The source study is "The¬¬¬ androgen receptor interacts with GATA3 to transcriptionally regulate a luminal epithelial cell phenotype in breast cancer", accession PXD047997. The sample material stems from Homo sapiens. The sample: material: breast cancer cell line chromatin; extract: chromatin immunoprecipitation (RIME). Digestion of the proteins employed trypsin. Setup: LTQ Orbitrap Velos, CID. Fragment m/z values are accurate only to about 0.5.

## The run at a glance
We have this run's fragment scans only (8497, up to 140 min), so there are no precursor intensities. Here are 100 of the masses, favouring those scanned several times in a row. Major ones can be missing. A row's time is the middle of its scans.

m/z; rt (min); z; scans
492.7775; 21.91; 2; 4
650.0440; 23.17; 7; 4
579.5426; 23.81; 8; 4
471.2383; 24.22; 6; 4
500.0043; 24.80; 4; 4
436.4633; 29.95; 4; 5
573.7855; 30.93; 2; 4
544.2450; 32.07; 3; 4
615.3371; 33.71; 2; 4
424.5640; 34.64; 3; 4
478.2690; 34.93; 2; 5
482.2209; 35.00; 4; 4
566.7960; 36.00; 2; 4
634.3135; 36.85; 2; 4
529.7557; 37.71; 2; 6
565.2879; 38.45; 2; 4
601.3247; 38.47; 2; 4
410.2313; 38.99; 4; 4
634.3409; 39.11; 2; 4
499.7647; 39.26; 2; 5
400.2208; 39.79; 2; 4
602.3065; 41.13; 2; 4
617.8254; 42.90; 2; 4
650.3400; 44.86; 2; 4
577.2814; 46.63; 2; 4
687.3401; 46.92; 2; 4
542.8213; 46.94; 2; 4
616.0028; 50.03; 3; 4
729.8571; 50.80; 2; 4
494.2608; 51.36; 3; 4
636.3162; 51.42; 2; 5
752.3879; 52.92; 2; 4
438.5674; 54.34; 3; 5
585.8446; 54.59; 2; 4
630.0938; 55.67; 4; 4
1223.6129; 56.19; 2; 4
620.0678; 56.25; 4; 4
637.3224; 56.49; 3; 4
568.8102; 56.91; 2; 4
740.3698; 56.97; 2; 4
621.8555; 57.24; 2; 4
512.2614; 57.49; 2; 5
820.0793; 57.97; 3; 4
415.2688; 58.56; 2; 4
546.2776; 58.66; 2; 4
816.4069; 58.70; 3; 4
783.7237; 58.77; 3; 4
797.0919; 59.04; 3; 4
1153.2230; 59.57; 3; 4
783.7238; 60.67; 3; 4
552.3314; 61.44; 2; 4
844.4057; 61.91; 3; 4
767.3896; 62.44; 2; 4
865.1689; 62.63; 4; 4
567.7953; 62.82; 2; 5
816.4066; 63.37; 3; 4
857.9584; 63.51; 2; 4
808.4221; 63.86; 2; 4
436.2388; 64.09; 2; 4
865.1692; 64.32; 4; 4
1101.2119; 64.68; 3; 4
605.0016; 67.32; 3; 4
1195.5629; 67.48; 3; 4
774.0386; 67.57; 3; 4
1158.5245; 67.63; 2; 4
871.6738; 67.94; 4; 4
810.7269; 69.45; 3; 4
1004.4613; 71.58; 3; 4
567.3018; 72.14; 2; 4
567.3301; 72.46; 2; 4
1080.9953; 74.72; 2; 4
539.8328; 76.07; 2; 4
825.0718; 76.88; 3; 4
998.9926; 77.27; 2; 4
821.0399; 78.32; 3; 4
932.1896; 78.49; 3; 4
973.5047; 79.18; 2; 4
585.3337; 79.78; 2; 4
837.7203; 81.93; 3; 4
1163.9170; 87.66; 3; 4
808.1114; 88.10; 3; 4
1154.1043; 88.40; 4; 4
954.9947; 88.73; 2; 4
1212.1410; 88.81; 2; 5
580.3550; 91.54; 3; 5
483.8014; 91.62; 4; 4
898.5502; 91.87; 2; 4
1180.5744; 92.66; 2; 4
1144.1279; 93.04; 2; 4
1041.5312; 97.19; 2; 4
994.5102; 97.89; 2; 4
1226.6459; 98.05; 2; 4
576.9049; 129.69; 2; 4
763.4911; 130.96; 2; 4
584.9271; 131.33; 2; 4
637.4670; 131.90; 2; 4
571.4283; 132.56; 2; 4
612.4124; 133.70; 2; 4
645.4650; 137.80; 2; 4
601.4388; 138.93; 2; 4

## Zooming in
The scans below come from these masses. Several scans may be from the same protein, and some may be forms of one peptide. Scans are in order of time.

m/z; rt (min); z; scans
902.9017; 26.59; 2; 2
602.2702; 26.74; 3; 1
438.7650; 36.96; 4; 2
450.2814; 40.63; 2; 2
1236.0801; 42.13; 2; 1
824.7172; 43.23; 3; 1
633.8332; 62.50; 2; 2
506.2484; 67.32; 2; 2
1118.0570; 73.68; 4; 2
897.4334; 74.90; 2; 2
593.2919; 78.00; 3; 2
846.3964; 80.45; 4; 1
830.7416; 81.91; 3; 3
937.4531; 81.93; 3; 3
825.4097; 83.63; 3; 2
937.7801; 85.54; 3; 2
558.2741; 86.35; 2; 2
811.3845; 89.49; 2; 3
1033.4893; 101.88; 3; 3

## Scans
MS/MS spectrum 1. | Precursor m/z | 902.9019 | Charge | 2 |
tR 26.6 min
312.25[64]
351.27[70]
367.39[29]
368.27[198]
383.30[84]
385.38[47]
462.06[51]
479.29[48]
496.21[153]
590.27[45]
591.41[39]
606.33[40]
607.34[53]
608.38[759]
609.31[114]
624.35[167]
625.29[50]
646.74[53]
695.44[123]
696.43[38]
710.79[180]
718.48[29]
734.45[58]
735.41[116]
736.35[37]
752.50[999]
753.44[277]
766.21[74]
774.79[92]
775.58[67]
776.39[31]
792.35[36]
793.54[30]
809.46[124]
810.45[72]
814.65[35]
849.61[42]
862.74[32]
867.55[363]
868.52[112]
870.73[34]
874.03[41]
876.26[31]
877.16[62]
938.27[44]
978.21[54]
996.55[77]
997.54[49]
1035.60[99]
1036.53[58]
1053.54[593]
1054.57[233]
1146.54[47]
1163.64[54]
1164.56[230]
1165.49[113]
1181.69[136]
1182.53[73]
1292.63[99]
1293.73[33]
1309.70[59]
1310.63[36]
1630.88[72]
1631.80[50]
Possible identities:
1. [-17.0265]-QQQQQQGEDGSPQAHR (secure)
Protein: Androgen receptor (AR, P10275)
Assignments: y2 (312.25), b3-17 (351.27), b3 (368.27), y3 (383.30), b4-17 (479.29), b4 (496.21), b5-18 (606.33), b5-17 (607.34), y5 (608.38), y5 13C (609.31), b5 (624.35), b5 13C (625.29), y6 (695.44), y6 13C (696.43), b6-17 or y7-17 (735.41), y7 (752.50), y7 13C (753.44), b7-17 (792.35), b7 (809.46), b7 13C (810.45), y8-18 (849.61), y8 (867.55), y8 13C (868.52), y9 (996.55), y9 13C (997.54), y10-18 or b9-18 (1035.60), y10 (1053.54), y10 13C (1054.57), y11-18 (1163.64), y11-17 (1164.56), y11-17 13C (1165.49), y11 (1181.69), y11 13C (1182.53), y12-17 (1292.63), y12-17 13C (1293.73), y12 (1309.70), y12 13C (1310.63), b15 (1630.88), b15 13C (1631.80)

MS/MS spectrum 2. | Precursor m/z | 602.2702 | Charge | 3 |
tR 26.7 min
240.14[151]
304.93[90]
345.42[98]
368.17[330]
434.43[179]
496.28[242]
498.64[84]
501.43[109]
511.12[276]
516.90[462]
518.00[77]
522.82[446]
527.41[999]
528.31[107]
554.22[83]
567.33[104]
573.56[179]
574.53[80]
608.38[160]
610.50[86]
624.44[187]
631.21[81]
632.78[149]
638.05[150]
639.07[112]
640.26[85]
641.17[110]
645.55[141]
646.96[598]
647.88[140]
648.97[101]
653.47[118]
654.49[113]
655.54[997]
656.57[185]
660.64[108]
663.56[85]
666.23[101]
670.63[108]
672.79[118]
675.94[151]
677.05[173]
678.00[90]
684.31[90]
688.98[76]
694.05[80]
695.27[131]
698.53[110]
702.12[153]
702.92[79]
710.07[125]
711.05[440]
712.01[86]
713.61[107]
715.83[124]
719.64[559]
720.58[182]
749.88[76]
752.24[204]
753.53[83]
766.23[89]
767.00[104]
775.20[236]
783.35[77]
The same neutral mass as scan 1, in a different charge state and at about the same time. Recurring here: that scan's b3, b4, b5, y5 and y6.
Possible identities:
1. [-17.0265]-QQQQQQGEDGSPQAHR (secure)
Protein: Androgen receptor (AR, P10275)
Assignments: b2 (240.14), b3 (368.17), y8^2+ (434.43), b4 (496.28), y4 (511.12), y14^3+ (522.82), y10^2+ or b9^2+ (527.41), y5 (608.38), b5 (624.44), y12^2+ (655.54), y6 (695.27), y13^2+ (719.64), b6 or y7 (752.24), y14^2+ (783.35)

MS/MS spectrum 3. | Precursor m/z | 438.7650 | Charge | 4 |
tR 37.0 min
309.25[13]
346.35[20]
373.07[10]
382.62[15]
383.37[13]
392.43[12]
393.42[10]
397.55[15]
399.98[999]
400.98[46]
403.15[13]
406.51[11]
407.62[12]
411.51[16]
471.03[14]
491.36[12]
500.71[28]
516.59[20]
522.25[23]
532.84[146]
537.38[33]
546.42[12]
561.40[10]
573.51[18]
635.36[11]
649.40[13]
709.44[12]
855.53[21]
Possible identities:
1. KALESILPTAPSAGLKR (uncertain)
Protein: LON peptidase N-terminal domain and RING finger protein 2 (LONRF2, Q1L5Z9), if the peptide is right
Assignments: y8^2+ (399.98)

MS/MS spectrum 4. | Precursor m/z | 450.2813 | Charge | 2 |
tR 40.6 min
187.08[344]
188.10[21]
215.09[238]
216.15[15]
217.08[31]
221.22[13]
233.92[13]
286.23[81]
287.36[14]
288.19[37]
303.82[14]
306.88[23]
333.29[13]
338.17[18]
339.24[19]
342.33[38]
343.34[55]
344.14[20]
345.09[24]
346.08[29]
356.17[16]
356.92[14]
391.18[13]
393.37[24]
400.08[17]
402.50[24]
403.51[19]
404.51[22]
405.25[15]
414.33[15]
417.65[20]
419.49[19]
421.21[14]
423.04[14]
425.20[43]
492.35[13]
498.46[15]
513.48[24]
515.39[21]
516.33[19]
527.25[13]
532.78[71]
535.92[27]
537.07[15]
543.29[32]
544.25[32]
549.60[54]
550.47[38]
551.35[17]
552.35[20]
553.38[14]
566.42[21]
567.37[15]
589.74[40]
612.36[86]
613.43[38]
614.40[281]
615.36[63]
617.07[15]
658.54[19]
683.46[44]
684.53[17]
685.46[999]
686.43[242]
Possible identities:
1. LTKTIQVP (outside chance)
2. TIAPALVSK (outside chance)
Protein: Polymerase delta-interacting protein 3 (POLDIP3, Q9BY77), if the peptide is right
Assignments (top candidate): a2 (187.08), y2 or b2 (215.09), y6 (685.46), y6 13C (686.43)

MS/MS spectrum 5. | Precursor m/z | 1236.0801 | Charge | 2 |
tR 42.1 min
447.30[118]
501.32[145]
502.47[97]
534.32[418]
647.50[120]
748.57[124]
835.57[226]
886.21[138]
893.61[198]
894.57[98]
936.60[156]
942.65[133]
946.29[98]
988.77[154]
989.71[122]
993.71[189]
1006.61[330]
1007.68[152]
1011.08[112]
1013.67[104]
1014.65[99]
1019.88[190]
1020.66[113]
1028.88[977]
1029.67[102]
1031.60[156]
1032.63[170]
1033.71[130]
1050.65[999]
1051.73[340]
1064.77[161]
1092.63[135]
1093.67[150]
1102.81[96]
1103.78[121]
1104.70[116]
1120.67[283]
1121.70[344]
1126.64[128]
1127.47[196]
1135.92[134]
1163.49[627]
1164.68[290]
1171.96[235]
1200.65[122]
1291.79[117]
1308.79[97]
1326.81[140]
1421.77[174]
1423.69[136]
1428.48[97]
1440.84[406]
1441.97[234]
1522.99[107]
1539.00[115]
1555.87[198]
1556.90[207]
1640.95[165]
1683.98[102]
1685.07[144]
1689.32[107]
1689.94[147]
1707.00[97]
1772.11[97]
Possible identities:
1. EASGAPTSSKDNYLGGTSTISDNAK (secure)
Protein: Androgen receptor (AR, P10275)
Assignments: y4 (447.30), y5 (534.32), y6 (647.50), y7 (748.57), y8 (835.57), y17^2+ (886.21), y9 (936.60), y10 (993.71), b11-18 (1013.67), y20^2+ (1028.88), b11 (1031.60), y11-18 (1032.63), y11-18 13C (1033.71), y11 (1050.65), y11 13C (1051.73), y22^2+ (1092.63), b24^2+ or y12 (1163.49), y24^2+ (1171.96), b13 or y13-18 (1308.79), y13 (1326.81), b14 (1421.77), y14 (1440.84), y14 13C (1441.97), y15 (1555.87), y15 13C (1556.90), y16 (1683.98)

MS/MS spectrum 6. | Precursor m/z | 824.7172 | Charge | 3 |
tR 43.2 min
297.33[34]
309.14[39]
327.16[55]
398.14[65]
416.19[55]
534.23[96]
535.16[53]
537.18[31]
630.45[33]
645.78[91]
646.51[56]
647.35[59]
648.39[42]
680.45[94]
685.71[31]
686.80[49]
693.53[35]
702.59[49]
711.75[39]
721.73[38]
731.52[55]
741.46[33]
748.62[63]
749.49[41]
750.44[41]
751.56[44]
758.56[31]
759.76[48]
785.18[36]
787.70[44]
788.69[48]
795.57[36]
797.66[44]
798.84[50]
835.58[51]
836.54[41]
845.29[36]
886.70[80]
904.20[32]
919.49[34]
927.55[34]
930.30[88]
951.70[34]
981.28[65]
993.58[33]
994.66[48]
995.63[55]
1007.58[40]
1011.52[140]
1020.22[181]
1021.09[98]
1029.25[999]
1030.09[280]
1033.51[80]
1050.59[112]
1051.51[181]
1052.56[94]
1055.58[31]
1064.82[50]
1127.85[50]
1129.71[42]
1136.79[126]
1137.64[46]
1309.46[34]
Possible identities:
1. EASGAPTSSKDNYLGGTSTISDN[+0.9840]AK (uncertain)
2. EASGAPTSSKDN[+0.9840]YLGGTSTISDNAK (uncertain)
Protein: Androgen receptor (AR, P10275)
Assignments (top candidate): b4-18 (327.16), b5-18 (398.14), b5 (416.19), b13-18^2+ (645.78), y20-18^3+ (680.45), y17^2+ (886.70), y9-18 (919.49), y18^2+ (930.30), y10 (994.66), y20-18^2+ (1020.22), y20^2+ (1029.25), y11-18 (1033.51), y11 (1051.51), y11 13C (1052.56), y23^2+ (1136.79)

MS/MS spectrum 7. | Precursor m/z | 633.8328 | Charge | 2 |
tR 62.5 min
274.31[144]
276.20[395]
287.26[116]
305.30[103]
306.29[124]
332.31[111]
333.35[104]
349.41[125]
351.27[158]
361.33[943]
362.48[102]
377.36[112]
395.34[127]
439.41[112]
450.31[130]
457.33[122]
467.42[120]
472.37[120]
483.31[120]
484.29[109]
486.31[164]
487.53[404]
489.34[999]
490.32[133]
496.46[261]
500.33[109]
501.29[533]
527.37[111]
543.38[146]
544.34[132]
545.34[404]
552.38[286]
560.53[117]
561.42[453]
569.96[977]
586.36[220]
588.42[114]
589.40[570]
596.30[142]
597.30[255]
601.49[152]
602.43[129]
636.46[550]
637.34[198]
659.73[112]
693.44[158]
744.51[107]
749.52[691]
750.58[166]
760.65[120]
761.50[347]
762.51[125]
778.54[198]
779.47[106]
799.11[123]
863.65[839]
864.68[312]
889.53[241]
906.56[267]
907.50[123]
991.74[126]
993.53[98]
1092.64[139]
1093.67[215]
Possible identities:
1. GAFQNLFQSVR (secure)
Protein: Androgen receptor (AR, P10275)
Assignments: y2 (274.31), b3 (276.20), y3 (361.33), y3 13C (362.48), y4-17 (472.37), y4 (489.34), y4 13C (490.32), y8^2+ (496.46), b5-18 (500.33), b5-17 (501.29), y9^2+ (569.96), y5 (636.46), y5 13C (637.34), y6 (749.52), y6 13C (750.58), b7-17 (761.50), b7-17 13C (762.51), b7 (778.54), b7 13C (779.47), y7 (863.65), y7 13C (864.68), b8-17 (889.53), b8 (906.56), b8 13C (907.50), y8 (991.74), b9 (993.53), b10 (1092.64)

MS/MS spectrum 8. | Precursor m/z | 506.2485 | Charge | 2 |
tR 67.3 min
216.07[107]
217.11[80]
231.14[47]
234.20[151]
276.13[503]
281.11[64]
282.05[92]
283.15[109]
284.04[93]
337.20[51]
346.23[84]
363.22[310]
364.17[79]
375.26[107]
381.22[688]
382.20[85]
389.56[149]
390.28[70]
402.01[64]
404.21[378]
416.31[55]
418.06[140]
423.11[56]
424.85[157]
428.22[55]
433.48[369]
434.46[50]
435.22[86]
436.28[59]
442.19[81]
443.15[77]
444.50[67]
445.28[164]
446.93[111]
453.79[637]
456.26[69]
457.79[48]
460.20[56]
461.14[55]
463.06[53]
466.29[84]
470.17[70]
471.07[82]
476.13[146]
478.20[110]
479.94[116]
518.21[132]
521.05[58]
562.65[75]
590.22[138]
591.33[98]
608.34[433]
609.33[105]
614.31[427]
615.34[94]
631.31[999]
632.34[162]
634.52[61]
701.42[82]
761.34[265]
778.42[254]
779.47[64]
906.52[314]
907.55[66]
Relative to scan 7, this peptide measures about 255.17 Da lighter. The peaks in common include scan 7's b3, b7 and b8. Moved by the same mass: scan 7's y4 to 234.20 (y2 here), y5 to 381.22 (y3 here), y7 to 608.34 (y5 here).
Possible identities:
1. GAFQNLFQS (secure)
Protein: Androgen receptor (AR, P10275)
Assignments: y2 (234.20), b3 (276.13), y3-18 (363.22), y3 (381.22), y3 13C (382.20), b4 (404.21), b5 (518.21), y5 (608.34), y5 13C (609.33), b6-17 (614.31), b6-17 13C (615.34), b6 (631.31), b6 13C (632.34), b7-17 (761.34), b7 (778.42), b7 13C (779.47), b8 (906.52), b8 13C (907.55)

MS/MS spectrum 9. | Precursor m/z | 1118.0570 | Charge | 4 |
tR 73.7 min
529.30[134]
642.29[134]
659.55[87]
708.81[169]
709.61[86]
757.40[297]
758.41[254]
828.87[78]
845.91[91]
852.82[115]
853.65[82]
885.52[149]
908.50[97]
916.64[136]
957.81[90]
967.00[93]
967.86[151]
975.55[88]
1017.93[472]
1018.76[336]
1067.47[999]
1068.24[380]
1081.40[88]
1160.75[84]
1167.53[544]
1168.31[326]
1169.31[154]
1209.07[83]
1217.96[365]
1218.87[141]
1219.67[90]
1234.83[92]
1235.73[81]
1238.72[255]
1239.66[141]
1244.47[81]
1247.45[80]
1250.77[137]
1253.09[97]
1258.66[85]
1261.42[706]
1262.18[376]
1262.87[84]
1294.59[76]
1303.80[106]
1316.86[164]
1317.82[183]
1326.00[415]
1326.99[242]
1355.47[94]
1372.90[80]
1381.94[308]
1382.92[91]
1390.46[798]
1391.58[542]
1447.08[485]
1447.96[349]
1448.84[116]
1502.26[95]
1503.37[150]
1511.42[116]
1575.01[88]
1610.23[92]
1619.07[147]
Possible identities: unknown

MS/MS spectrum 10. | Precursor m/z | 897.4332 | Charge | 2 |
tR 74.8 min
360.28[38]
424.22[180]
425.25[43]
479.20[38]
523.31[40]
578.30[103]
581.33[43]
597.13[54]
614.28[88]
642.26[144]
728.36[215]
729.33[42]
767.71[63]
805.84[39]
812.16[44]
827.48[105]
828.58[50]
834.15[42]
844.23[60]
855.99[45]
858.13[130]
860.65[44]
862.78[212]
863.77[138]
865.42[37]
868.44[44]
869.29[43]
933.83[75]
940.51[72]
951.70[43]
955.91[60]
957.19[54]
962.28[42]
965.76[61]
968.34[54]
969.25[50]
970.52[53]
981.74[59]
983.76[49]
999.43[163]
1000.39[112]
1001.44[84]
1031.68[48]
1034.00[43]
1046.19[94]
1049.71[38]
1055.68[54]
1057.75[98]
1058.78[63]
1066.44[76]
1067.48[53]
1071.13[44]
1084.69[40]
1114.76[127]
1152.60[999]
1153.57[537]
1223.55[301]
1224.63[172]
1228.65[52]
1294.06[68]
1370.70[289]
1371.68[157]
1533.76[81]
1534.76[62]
Possible identities:
1. M[+15.9949]LYFAPDLVFNEYR (secure)
Protein: Androgen receptor (AR, P10275)
Assignments: b3 (424.22), b3 13C (425.25), y4 (581.33), a5 (614.28), b5 (642.26), y5 (728.36), y5 13C (729.33), y6 (827.48), y6 13C (828.58), y7 (940.51), y8 (1055.68), b9 (1066.44), b9 13C (1067.48), y9 (1152.60), y9 13C (1153.57), y10 (1223.55), y10 13C (1224.63), y11 (1370.70), y11 13C (1371.68), y12 (1533.76), y12 13C (1534.76)

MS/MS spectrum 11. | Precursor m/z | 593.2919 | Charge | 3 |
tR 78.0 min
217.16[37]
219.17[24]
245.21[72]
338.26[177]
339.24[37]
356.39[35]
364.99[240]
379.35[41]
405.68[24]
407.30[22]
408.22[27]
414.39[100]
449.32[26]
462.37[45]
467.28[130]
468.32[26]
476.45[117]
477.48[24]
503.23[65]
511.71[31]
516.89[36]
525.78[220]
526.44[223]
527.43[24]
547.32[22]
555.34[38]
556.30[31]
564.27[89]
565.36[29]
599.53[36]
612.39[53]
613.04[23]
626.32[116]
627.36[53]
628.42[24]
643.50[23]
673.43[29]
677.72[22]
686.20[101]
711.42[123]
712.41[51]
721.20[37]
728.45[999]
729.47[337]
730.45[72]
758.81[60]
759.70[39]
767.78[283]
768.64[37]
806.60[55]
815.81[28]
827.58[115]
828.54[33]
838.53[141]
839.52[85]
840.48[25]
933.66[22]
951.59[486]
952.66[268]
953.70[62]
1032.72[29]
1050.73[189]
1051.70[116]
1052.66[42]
Relative to scan 10, this peptide measures about 16.00 Da lighter. Shared peaks include that scan's y5 and y6. Moved by the same mass: scan 10's b3 to 408.22, b5 to 626.32, b9 to 1050.73.
Possible identities:
1. MLYFAPDLVFNEYR (secure)
Protein: Androgen receptor (AR, P10275)
Assignments: a2 (217.16), b2 (245.21), y2 (338.26), y5^2+ (364.99), b3 (408.22), y6^2+ (414.39), y3-18 (449.32), y3 (467.28), y3 13C (468.32), b8^2+ (476.45), b9^2+ (525.78), b4 (555.34), y4-17 (564.27), y4-17 13C (565.36), b10^2+ (599.53), y10^2+ (612.39), b5 (626.32), b5 13C (627.36), y11^2+ (686.20), y5-17 (711.42), y5-17 13C (712.41), y5 (728.45), y5 13C (729.47), y12^2+ (767.78), y6 (827.58), y6 13C (828.54), b7 (838.53), b7 13C (839.52), b8 (951.59), b8 13C (952.66), b9 (1050.73), b9 13C (1051.70)

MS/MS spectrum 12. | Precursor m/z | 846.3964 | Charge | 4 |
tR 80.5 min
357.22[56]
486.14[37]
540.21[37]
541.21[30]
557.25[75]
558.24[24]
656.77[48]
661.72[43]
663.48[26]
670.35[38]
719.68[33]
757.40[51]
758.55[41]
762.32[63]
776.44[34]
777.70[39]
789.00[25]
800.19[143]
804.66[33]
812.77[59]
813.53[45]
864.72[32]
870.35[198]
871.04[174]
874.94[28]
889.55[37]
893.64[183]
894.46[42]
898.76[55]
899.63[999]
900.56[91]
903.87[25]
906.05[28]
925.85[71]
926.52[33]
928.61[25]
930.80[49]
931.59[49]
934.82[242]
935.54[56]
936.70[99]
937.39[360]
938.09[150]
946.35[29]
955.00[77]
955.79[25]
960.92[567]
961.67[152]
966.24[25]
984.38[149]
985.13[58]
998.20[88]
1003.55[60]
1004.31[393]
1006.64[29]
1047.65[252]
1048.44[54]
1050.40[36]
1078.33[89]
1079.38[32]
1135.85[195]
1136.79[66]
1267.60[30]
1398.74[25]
Possible identities:
1. ENMEAISPLKN[+0.9840]GMVEDWDSFQAILDHTYK (uncertain)
2. ENMEAISPLKNGMVEDWDSFQ[+0.9840]AILDHTYK (outside chance)
Protein: Actin-like protein 6A (ACTL6A, O96019), if the peptide is right
Assignments (top candidate): b3-18 (357.22), b4-18 (486.14), y5 (663.48), b6-18 (670.35), y6 (776.44), y20^3+ (800.19), y22^3+ or y14^2+ (870.35), y7 (889.55), y15^2+ (934.82), y25^3+ or y8 (960.92), y16^2+ (984.38), y27^3+ (1047.65), y18^2+ (1078.33), y19^2+ (1135.85), b12-18 (1267.60)

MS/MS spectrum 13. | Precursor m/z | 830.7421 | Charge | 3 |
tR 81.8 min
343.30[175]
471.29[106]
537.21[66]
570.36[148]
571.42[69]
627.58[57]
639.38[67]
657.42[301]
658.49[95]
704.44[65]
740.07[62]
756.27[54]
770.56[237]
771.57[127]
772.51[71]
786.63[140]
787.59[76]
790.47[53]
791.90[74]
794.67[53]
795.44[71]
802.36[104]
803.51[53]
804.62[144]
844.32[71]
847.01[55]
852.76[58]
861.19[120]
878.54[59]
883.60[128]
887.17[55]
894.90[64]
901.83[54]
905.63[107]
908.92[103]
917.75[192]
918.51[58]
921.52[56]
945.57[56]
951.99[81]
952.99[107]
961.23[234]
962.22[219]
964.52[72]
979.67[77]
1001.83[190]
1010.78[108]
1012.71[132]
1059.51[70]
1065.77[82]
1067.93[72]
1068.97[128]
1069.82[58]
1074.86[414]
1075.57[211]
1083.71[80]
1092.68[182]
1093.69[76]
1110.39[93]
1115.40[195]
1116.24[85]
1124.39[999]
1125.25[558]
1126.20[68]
Possible identities:
1. SHMVSVDFPEMM[+15.9949]AEIISVQVPK (uncertain)
2. SHMVSVDFPEM[+15.9949]MAEIISVQVPK (outside chance)
3. SHM[+15.9949]VSVDFPEMMAEIISVQVPK (outside chance)
Protein: Androgen receptor (AR, P10275)
Assignments (top candidate): y3 (343.30), y4 (471.29), y5 (570.36), y5 13C (571.42), y6-18 (639.38), y6 (657.42), y6 13C (658.49), b12^2+ (704.44), b13^2+ (740.07), b7 (756.27), y7 (770.56), y7 13C (771.57), y14^2+ (794.67), b14^2+ (804.62), b15^2+ (861.19), y8 (883.60), b16^2+ (917.75), b17-18^2+ (951.99), b17^2+ (961.23), b18^2+ (1010.78), y9 (1012.71), b19^2+ (1074.86), y10 (1083.71), b20^2+ (1124.39)

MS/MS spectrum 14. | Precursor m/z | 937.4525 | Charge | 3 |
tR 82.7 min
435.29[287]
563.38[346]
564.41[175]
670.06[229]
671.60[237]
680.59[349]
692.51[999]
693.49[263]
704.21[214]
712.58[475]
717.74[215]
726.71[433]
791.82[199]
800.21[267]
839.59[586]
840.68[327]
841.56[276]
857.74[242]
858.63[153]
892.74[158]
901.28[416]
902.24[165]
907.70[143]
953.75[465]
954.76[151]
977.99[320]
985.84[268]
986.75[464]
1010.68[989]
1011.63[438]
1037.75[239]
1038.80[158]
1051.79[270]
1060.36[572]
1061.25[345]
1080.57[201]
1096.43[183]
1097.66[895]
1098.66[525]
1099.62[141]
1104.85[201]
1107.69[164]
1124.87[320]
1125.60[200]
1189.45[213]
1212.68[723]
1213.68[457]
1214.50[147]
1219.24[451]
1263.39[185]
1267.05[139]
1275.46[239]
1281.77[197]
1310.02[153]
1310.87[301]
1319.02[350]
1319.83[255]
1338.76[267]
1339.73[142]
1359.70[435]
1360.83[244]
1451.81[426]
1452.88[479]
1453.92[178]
Possible identities:
1. FNLDLTHPVEDGIFDSGNFEQFLR (secure)
Protein: Ribosomal protein eL22-like (RPL22L1, Q6P5R6)
Assignments: y3 (435.29), y4 (563.38), b12^2+ (670.06), y11^2+ (680.59), y5 (692.51), y5 13C (693.49), b13^2+ (726.71), b14^2+ (800.21), y6 (839.59), y6 13C (840.68), b15^2+ (857.74), b16^2+ (901.28), y7 (953.75), y7 13C (954.76), y17^2+ (985.84), b18^2+ (986.75), y8 (1010.68), y8 13C (1011.63), b9 (1037.75), b9 13C (1038.80), b19^2+ (1060.36), y9-17 (1080.57), y9 (1097.66), y9 13C (1098.66), y19^2+ (1104.85), b20^2+ (1124.87), y10 (1212.68), y10 13C (1213.68), y22^2+ (1275.46), b11 (1281.77), b23^2+ (1319.02), b12 (1338.76), b12 13C (1339.73), y11 (1359.70), y11 13C (1360.83), b13 (1451.81), b13 13C (1452.88)

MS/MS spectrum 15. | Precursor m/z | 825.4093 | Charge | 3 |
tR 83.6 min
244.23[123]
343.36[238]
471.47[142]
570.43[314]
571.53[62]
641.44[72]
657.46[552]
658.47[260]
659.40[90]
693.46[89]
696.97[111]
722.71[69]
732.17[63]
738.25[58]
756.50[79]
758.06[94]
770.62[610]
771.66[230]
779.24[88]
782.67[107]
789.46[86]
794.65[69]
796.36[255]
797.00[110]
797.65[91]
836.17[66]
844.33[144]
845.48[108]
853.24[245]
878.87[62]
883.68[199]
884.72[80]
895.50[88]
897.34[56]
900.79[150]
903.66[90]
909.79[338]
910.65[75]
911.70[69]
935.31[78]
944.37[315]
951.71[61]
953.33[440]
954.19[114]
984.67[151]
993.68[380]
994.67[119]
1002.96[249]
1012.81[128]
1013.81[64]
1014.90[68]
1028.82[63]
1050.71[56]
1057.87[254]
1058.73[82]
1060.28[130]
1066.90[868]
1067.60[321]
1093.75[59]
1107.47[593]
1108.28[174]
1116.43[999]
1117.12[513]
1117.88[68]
Possible identities:
1. SHMVSVDFPEMMAEIISVQVPK (secure)
Protein: Androgen receptor (AR, P10275)
Assignments: y2 (244.23), y3 (343.36), y4 (471.47), y5 (570.43), y5 13C (571.53), b6 (641.44), y6 (657.46), y6 13C (658.47), b13^2+ (732.17), b7 (756.50), y7 (770.62), y7 13C (771.66), b14^2+ (796.36), b15^2+ (853.24), y8 (883.68), y8 13C (884.72), b8 (903.66), b16^2+ (909.79), b17^2+ (953.33), b18-18^2+ (993.68), b18^2+ (1002.96), y9 (1012.81), y9 13C (1013.81), y19^2+ (1060.28), b19^2+ (1066.90), b20^2+ (1116.43)

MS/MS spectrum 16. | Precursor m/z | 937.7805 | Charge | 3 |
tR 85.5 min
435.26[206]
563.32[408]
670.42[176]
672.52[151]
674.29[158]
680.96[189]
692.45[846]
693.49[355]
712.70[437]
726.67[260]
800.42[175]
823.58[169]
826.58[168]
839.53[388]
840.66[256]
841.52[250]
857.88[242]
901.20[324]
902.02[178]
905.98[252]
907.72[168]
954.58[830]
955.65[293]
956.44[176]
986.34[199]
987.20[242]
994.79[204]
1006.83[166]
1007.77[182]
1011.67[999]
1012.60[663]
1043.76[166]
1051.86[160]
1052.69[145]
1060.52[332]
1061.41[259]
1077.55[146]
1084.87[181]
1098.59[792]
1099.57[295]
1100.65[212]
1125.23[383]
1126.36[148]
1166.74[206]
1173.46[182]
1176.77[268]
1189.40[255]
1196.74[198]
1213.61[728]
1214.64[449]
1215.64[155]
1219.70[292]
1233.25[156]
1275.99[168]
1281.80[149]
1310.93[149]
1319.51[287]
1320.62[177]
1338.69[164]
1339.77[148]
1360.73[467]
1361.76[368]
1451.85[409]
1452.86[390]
Relative to scan 14, the neutral mass is about 0.98 Da heavier. Recurring here: that scan's b20^2+, b23^2+, y3, y4, y5, y6, y11^2+ and y17^2+.
Possible identities:
1. FNLDLTHPVEDGIFDSGN[+0.9840]FEQFLR (secure)
Protein: Ribosomal protein eL22-like (RPL22L1, Q6P5R6)
Assignments: y3 (435.26), y4 (563.32), y11^2+ (680.96), y5 (692.45), y5 13C (693.49), b13^2+ (726.67), y14^2+ or b7-18 (823.58), y6 (839.53), y6 13C (840.66), b16^2+ (901.20), y7 (954.58), y7 13C (955.65), y17^2+ (986.34), b18^2+ (987.20), y8 (1011.67), y8 13C (1012.60), b19^2+ (1060.52), y9 (1098.59), y9 13C (1099.57), b20^2+ (1125.23), b10 (1166.74), b21^2+ (1189.40), y10 (1213.61), y10 13C (1214.64), y22^2+ (1275.99), b11 (1281.80), b23^2+ (1319.51), b12 (1338.69), b12 13C (1339.77), y11 (1360.73), y11 13C (1361.76), b13 (1451.85), b13 13C (1452.86)

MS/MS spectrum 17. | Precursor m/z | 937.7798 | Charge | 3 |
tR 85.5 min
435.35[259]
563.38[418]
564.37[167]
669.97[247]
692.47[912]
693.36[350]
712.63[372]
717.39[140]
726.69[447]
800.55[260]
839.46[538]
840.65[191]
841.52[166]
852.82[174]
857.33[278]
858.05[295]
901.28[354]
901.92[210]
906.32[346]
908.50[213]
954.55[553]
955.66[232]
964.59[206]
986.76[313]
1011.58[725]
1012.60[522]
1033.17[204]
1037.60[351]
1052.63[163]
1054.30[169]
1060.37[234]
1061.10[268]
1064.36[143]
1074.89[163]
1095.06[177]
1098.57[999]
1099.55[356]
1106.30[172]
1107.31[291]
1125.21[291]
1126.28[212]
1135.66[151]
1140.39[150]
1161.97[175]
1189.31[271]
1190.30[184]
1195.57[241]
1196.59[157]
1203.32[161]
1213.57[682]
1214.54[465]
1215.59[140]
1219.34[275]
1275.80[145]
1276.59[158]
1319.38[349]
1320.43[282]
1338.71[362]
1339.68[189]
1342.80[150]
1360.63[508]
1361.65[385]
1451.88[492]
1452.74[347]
The same precursor as scan 16 and at about the same time. Shared peaks include that scan's y5, y6, y7, y8, y9, y10, y11 and y22^2+.
Possible identities:
1. FNLDLTHPVEDGIFDSGN[+0.9840]FEQFLR (probable)
Protein: Ribosomal protein eL22-like (RPL22L1, Q6P5R6)
Assignments: y3 (435.35), y4 (563.38), y4 13C (564.37), b12^2+ (669.97), y5 (692.47), y5 13C (693.36), b13-18^2+ (717.39), b13^2+ (726.69), y6 (839.46), y6 13C (840.65), b15^2+ (857.33), b16^2+ (901.28), y7 (954.55), y7 13C (955.66), y8 (1011.58), y8 13C (1012.60), b9 (1037.60), y9 (1098.57), y9 13C (1099.55), b20^2+ (1125.21), y20^2+ (1161.97), b21^2+ (1189.31), y10-18 (1195.57), y10 (1213.57), y10 13C (1214.54), y21^2+ (1219.34), y22^2+ (1275.80), b23^2+ (1319.38), b12 (1338.71), b12 13C (1339.68), y11 (1360.63), y11 13C (1361.65), b13 (1451.88), b13 13C (1452.74)

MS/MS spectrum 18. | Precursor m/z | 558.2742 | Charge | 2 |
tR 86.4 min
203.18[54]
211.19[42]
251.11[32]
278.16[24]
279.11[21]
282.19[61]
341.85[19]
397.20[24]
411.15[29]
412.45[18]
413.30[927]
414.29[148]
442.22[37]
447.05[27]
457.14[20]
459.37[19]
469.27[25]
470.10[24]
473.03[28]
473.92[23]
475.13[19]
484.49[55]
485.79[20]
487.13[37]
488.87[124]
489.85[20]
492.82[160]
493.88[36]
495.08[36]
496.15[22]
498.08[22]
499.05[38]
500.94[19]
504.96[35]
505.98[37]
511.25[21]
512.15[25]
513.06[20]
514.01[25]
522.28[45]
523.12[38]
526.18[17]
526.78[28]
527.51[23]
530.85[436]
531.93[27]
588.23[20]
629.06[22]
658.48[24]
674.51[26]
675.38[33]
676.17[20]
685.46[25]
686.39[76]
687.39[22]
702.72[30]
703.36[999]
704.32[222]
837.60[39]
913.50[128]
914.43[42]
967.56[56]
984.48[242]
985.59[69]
Possible identities:
1. DYYNFPLAL (secure)
Protein: Androgen receptor (AR, P10275)
Assignments: y2 (203.18), a2 (251.11), y4 (413.30), b3 (442.22), y6 (674.51), b5-17 (686.39), b5-17 13C (687.39), b5 (703.36), b5 13C (704.32), y7 (837.60), b7 (913.50), b7 13C (914.43), b8-17 (967.56), b8 (984.48), b8 13C (985.59)

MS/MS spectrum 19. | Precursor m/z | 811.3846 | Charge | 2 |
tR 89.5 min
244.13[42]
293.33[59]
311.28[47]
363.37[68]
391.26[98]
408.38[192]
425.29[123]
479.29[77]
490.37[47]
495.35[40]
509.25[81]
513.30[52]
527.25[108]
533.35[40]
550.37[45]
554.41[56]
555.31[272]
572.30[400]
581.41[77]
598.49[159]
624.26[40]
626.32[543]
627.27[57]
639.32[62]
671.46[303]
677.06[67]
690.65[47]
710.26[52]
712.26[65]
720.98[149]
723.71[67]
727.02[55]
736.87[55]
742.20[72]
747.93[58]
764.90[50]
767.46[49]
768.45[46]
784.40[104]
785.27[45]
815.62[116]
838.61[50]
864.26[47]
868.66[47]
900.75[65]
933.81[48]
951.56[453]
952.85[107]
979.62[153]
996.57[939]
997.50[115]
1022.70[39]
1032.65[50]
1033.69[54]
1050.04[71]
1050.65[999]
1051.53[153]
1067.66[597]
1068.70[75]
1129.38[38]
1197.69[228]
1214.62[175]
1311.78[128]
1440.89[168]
Against scan 11, the neutral mass is about 156.10 Da lighter. Shared peaks include that scan's b3, b4, b5, b7, b8 and b9. Moved by the same mass: that scan's y3 to 311.28 (y2 here), y5 to 572.30 (y4 here), y6 to 671.46 (y5 here).
Possible identities:
1. MLYFAPDLVFNEY (secure)
Protein: Androgen receptor (AR, P10275)
Assignments: y2-18 (293.33), y2 (311.28), b3-17 (391.26), b3 (408.38), y3 (425.29), a4 (527.25), y4-18 (554.41), b4 (555.31), y4 (572.30), a5 (598.49), b5 (626.32), b5 13C (627.27), y5 (671.46), y6-17 (767.46), y6 (784.40), y6 13C (785.27), b7 (838.61), b8 (951.56), y8-17 (979.62), y8 (996.57), y8 13C (997.50), a9 (1022.70), b9-18 (1032.65), b9 (1050.65), b9 13C (1051.53), y9 (1067.66), y9 13C (1068.70), b10 (1197.69), y10 (1214.62), b11 (1311.78), b12 (1440.89)

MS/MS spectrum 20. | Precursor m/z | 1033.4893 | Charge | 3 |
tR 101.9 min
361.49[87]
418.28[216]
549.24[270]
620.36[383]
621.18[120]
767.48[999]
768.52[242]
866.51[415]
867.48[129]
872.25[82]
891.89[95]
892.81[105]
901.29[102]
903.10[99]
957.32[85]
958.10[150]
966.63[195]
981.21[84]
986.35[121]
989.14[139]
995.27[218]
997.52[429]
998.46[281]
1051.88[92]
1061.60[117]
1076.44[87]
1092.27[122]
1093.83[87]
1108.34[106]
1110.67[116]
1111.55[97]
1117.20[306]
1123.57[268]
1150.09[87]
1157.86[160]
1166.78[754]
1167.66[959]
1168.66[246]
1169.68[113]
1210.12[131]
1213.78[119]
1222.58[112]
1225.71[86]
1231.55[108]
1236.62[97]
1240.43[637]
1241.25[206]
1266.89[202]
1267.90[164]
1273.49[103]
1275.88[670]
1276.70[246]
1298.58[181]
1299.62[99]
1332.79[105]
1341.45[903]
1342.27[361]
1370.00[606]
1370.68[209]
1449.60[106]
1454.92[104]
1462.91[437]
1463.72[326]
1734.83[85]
Possible identities:
1. NLHVDDQMAVIQYSWMGLMVFAMGWR (secure)
Protein: Androgen receptor (AR, P10275)
Assignments: y3 (418.28), y4 (549.24), y5 (620.36), y5 13C (621.18), y6 (767.48), y6 13C (768.52), y7 (866.51), y7 13C (867.48), b15^2+ (901.29), b16^2+ (966.63), b17^2+ (995.27), y8 (997.52), y8 13C (998.46), b18^2+ (1051.88), y9 (1110.67), y9 13C (1111.55), b19^2+ (1117.20), b10 (1123.57), b20^2+ (1166.78), y10 (1167.66), y10 13C (1168.66), b11 (1236.62), b21^2+ (1240.43), b22-18^2+ (1266.89), b22^2+ (1275.88), y11 (1298.58), y11 13C (1299.62), b23^2+ (1341.45), b24^2+ (1370.00), b25^2+ (1462.91), y14 (1734.83)

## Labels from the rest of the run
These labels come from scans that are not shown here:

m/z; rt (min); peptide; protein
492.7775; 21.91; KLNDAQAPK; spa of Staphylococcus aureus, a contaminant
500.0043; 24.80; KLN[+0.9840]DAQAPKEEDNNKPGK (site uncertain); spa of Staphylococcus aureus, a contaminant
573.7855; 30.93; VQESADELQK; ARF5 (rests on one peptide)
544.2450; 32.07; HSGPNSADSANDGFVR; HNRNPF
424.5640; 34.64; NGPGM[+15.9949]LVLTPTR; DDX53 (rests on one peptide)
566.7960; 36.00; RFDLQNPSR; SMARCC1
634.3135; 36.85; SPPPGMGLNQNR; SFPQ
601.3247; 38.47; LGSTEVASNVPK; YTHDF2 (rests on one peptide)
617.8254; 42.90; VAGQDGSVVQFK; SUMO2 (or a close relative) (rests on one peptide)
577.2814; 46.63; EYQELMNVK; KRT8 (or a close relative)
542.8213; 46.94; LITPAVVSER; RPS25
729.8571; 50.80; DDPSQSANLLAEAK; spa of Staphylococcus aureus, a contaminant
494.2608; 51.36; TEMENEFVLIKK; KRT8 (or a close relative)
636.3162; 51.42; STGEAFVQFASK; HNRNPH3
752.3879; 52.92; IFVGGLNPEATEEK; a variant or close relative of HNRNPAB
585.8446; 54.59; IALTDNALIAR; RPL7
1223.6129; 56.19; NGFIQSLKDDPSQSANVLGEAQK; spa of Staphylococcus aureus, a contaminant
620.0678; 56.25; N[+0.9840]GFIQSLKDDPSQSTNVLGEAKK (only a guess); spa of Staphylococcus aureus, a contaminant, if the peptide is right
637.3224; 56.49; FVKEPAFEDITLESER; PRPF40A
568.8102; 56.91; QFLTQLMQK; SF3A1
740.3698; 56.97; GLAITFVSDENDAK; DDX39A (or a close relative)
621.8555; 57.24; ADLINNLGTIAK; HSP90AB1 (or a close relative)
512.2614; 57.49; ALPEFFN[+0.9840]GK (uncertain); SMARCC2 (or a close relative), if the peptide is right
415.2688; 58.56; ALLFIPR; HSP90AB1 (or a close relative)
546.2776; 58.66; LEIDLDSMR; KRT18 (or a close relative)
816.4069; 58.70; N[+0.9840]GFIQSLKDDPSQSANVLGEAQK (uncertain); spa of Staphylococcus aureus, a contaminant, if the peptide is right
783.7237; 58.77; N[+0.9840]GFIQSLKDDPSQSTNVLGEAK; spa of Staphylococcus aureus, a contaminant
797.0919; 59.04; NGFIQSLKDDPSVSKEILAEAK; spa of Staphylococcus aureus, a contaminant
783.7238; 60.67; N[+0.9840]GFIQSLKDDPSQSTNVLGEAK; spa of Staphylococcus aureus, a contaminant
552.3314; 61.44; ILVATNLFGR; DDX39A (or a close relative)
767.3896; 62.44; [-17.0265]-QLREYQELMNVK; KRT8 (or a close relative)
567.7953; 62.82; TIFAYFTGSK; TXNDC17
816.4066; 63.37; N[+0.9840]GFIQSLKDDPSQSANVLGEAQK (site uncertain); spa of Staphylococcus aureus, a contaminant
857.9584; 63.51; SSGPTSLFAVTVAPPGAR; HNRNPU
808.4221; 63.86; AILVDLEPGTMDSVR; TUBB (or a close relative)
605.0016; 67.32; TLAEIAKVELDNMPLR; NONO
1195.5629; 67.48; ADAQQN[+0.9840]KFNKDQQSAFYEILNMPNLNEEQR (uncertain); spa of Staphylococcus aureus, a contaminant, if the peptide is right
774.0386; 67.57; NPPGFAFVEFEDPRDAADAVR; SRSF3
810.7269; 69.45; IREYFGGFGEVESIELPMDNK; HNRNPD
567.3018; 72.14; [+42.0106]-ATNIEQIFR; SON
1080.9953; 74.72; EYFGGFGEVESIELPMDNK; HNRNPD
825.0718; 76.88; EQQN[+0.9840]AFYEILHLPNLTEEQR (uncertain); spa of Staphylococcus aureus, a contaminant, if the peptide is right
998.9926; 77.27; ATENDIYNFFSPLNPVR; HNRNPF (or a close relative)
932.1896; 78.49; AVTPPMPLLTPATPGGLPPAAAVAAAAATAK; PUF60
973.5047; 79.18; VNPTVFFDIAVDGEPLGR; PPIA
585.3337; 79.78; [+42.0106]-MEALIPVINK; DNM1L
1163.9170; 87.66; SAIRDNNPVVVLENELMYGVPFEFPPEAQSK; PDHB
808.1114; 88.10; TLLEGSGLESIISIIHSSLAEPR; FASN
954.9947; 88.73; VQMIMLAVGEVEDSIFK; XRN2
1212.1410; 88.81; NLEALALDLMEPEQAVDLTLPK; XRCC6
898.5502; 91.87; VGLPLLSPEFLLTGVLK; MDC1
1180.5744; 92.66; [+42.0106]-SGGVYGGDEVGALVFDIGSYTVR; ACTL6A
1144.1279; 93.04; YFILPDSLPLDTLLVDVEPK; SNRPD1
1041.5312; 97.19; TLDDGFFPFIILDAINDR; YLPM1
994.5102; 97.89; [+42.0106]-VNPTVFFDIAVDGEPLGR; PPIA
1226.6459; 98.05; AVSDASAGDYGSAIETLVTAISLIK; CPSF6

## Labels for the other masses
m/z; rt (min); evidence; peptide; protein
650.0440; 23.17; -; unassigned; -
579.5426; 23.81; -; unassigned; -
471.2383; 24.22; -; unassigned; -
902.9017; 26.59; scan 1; [-17.0265]-QQQQQQGEDGSPQAHR; AR
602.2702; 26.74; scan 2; [-17.0265]-QQQQQQGEDGSPQAHR; AR
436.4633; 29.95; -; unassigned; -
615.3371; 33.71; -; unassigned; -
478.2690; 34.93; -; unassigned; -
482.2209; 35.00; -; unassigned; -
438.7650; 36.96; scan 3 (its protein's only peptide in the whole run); KALESILPTAPSAGLKR (only a guess); LONRF2, if the peptide is right (rests on one peptide)
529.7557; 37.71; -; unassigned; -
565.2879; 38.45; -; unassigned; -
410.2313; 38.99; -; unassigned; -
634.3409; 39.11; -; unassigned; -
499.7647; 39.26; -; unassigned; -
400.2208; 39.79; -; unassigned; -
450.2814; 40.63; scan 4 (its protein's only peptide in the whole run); LTKTIQVP (only a guess); POLDIP3, if the peptide is right (rests on one peptide)
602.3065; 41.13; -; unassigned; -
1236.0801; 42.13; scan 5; EASGAPTSSKDNYLGGTSTISDNAK; AR
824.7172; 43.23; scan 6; EASGAPTSSKDNYLGGTSTISDN[+0.9840]AK (site uncertain); AR
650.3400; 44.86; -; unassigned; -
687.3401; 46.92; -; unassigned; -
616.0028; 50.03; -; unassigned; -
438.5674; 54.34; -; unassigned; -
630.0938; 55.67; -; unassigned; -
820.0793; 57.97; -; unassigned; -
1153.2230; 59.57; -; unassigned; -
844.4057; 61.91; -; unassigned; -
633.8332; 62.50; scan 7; GAFQNLFQSVR; AR
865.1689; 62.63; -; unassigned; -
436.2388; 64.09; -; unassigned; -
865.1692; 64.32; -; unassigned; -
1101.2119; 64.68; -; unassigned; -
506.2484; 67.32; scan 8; GAFQNLFQS; AR
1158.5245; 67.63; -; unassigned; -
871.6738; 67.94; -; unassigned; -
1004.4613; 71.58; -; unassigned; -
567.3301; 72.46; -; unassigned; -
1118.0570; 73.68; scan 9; unassigned; -
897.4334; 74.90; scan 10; M[+15.9949]LYFAPDLVFNEYR; AR
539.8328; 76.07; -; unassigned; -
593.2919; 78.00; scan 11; MLYFAPDLVFNEYR; AR
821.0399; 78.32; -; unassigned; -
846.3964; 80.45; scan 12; ENMEAISPLKN[+0.9840]GMVEDWDSFQAILDHTYK (only a guess); ACTL6A, if the peptide is right
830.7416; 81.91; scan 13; SHMVSVDFPEMM[+15.9949]AEIISVQVPK (site uncertain); AR
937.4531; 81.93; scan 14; FNLDLTHPVEDGIFDSGNFEQFLR; RPL22L1
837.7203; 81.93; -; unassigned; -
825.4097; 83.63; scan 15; SHMVSVDFPEMMAEIISVQVPK; AR
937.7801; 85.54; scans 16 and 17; FNLDLTHPVEDGIFDSGN[+0.9840]FEQFLR; RPL22L1
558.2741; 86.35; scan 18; DYYNFPLAL; AR
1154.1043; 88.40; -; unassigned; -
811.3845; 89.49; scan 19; MLYFAPDLVFNEY; AR
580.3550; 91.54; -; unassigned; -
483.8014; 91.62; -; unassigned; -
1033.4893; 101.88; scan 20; NLHVDDQMAVIQYSWMGLMVFAMGWR; AR
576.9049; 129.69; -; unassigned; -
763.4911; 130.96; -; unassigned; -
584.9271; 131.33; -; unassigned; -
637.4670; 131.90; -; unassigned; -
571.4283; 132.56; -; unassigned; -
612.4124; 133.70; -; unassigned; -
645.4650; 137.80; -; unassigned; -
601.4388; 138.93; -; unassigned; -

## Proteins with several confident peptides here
- Scans 1, 2, 5, 6, 7, 8, 10, 11, 13, 15, 18, 19 and 20: 9 peptides of Androgen receptor (AR, P10275). These scans cover residues 21-31, 86-101, 213-237, 363-371, 728-753, 762-775 and 885-906 of its 920 residues.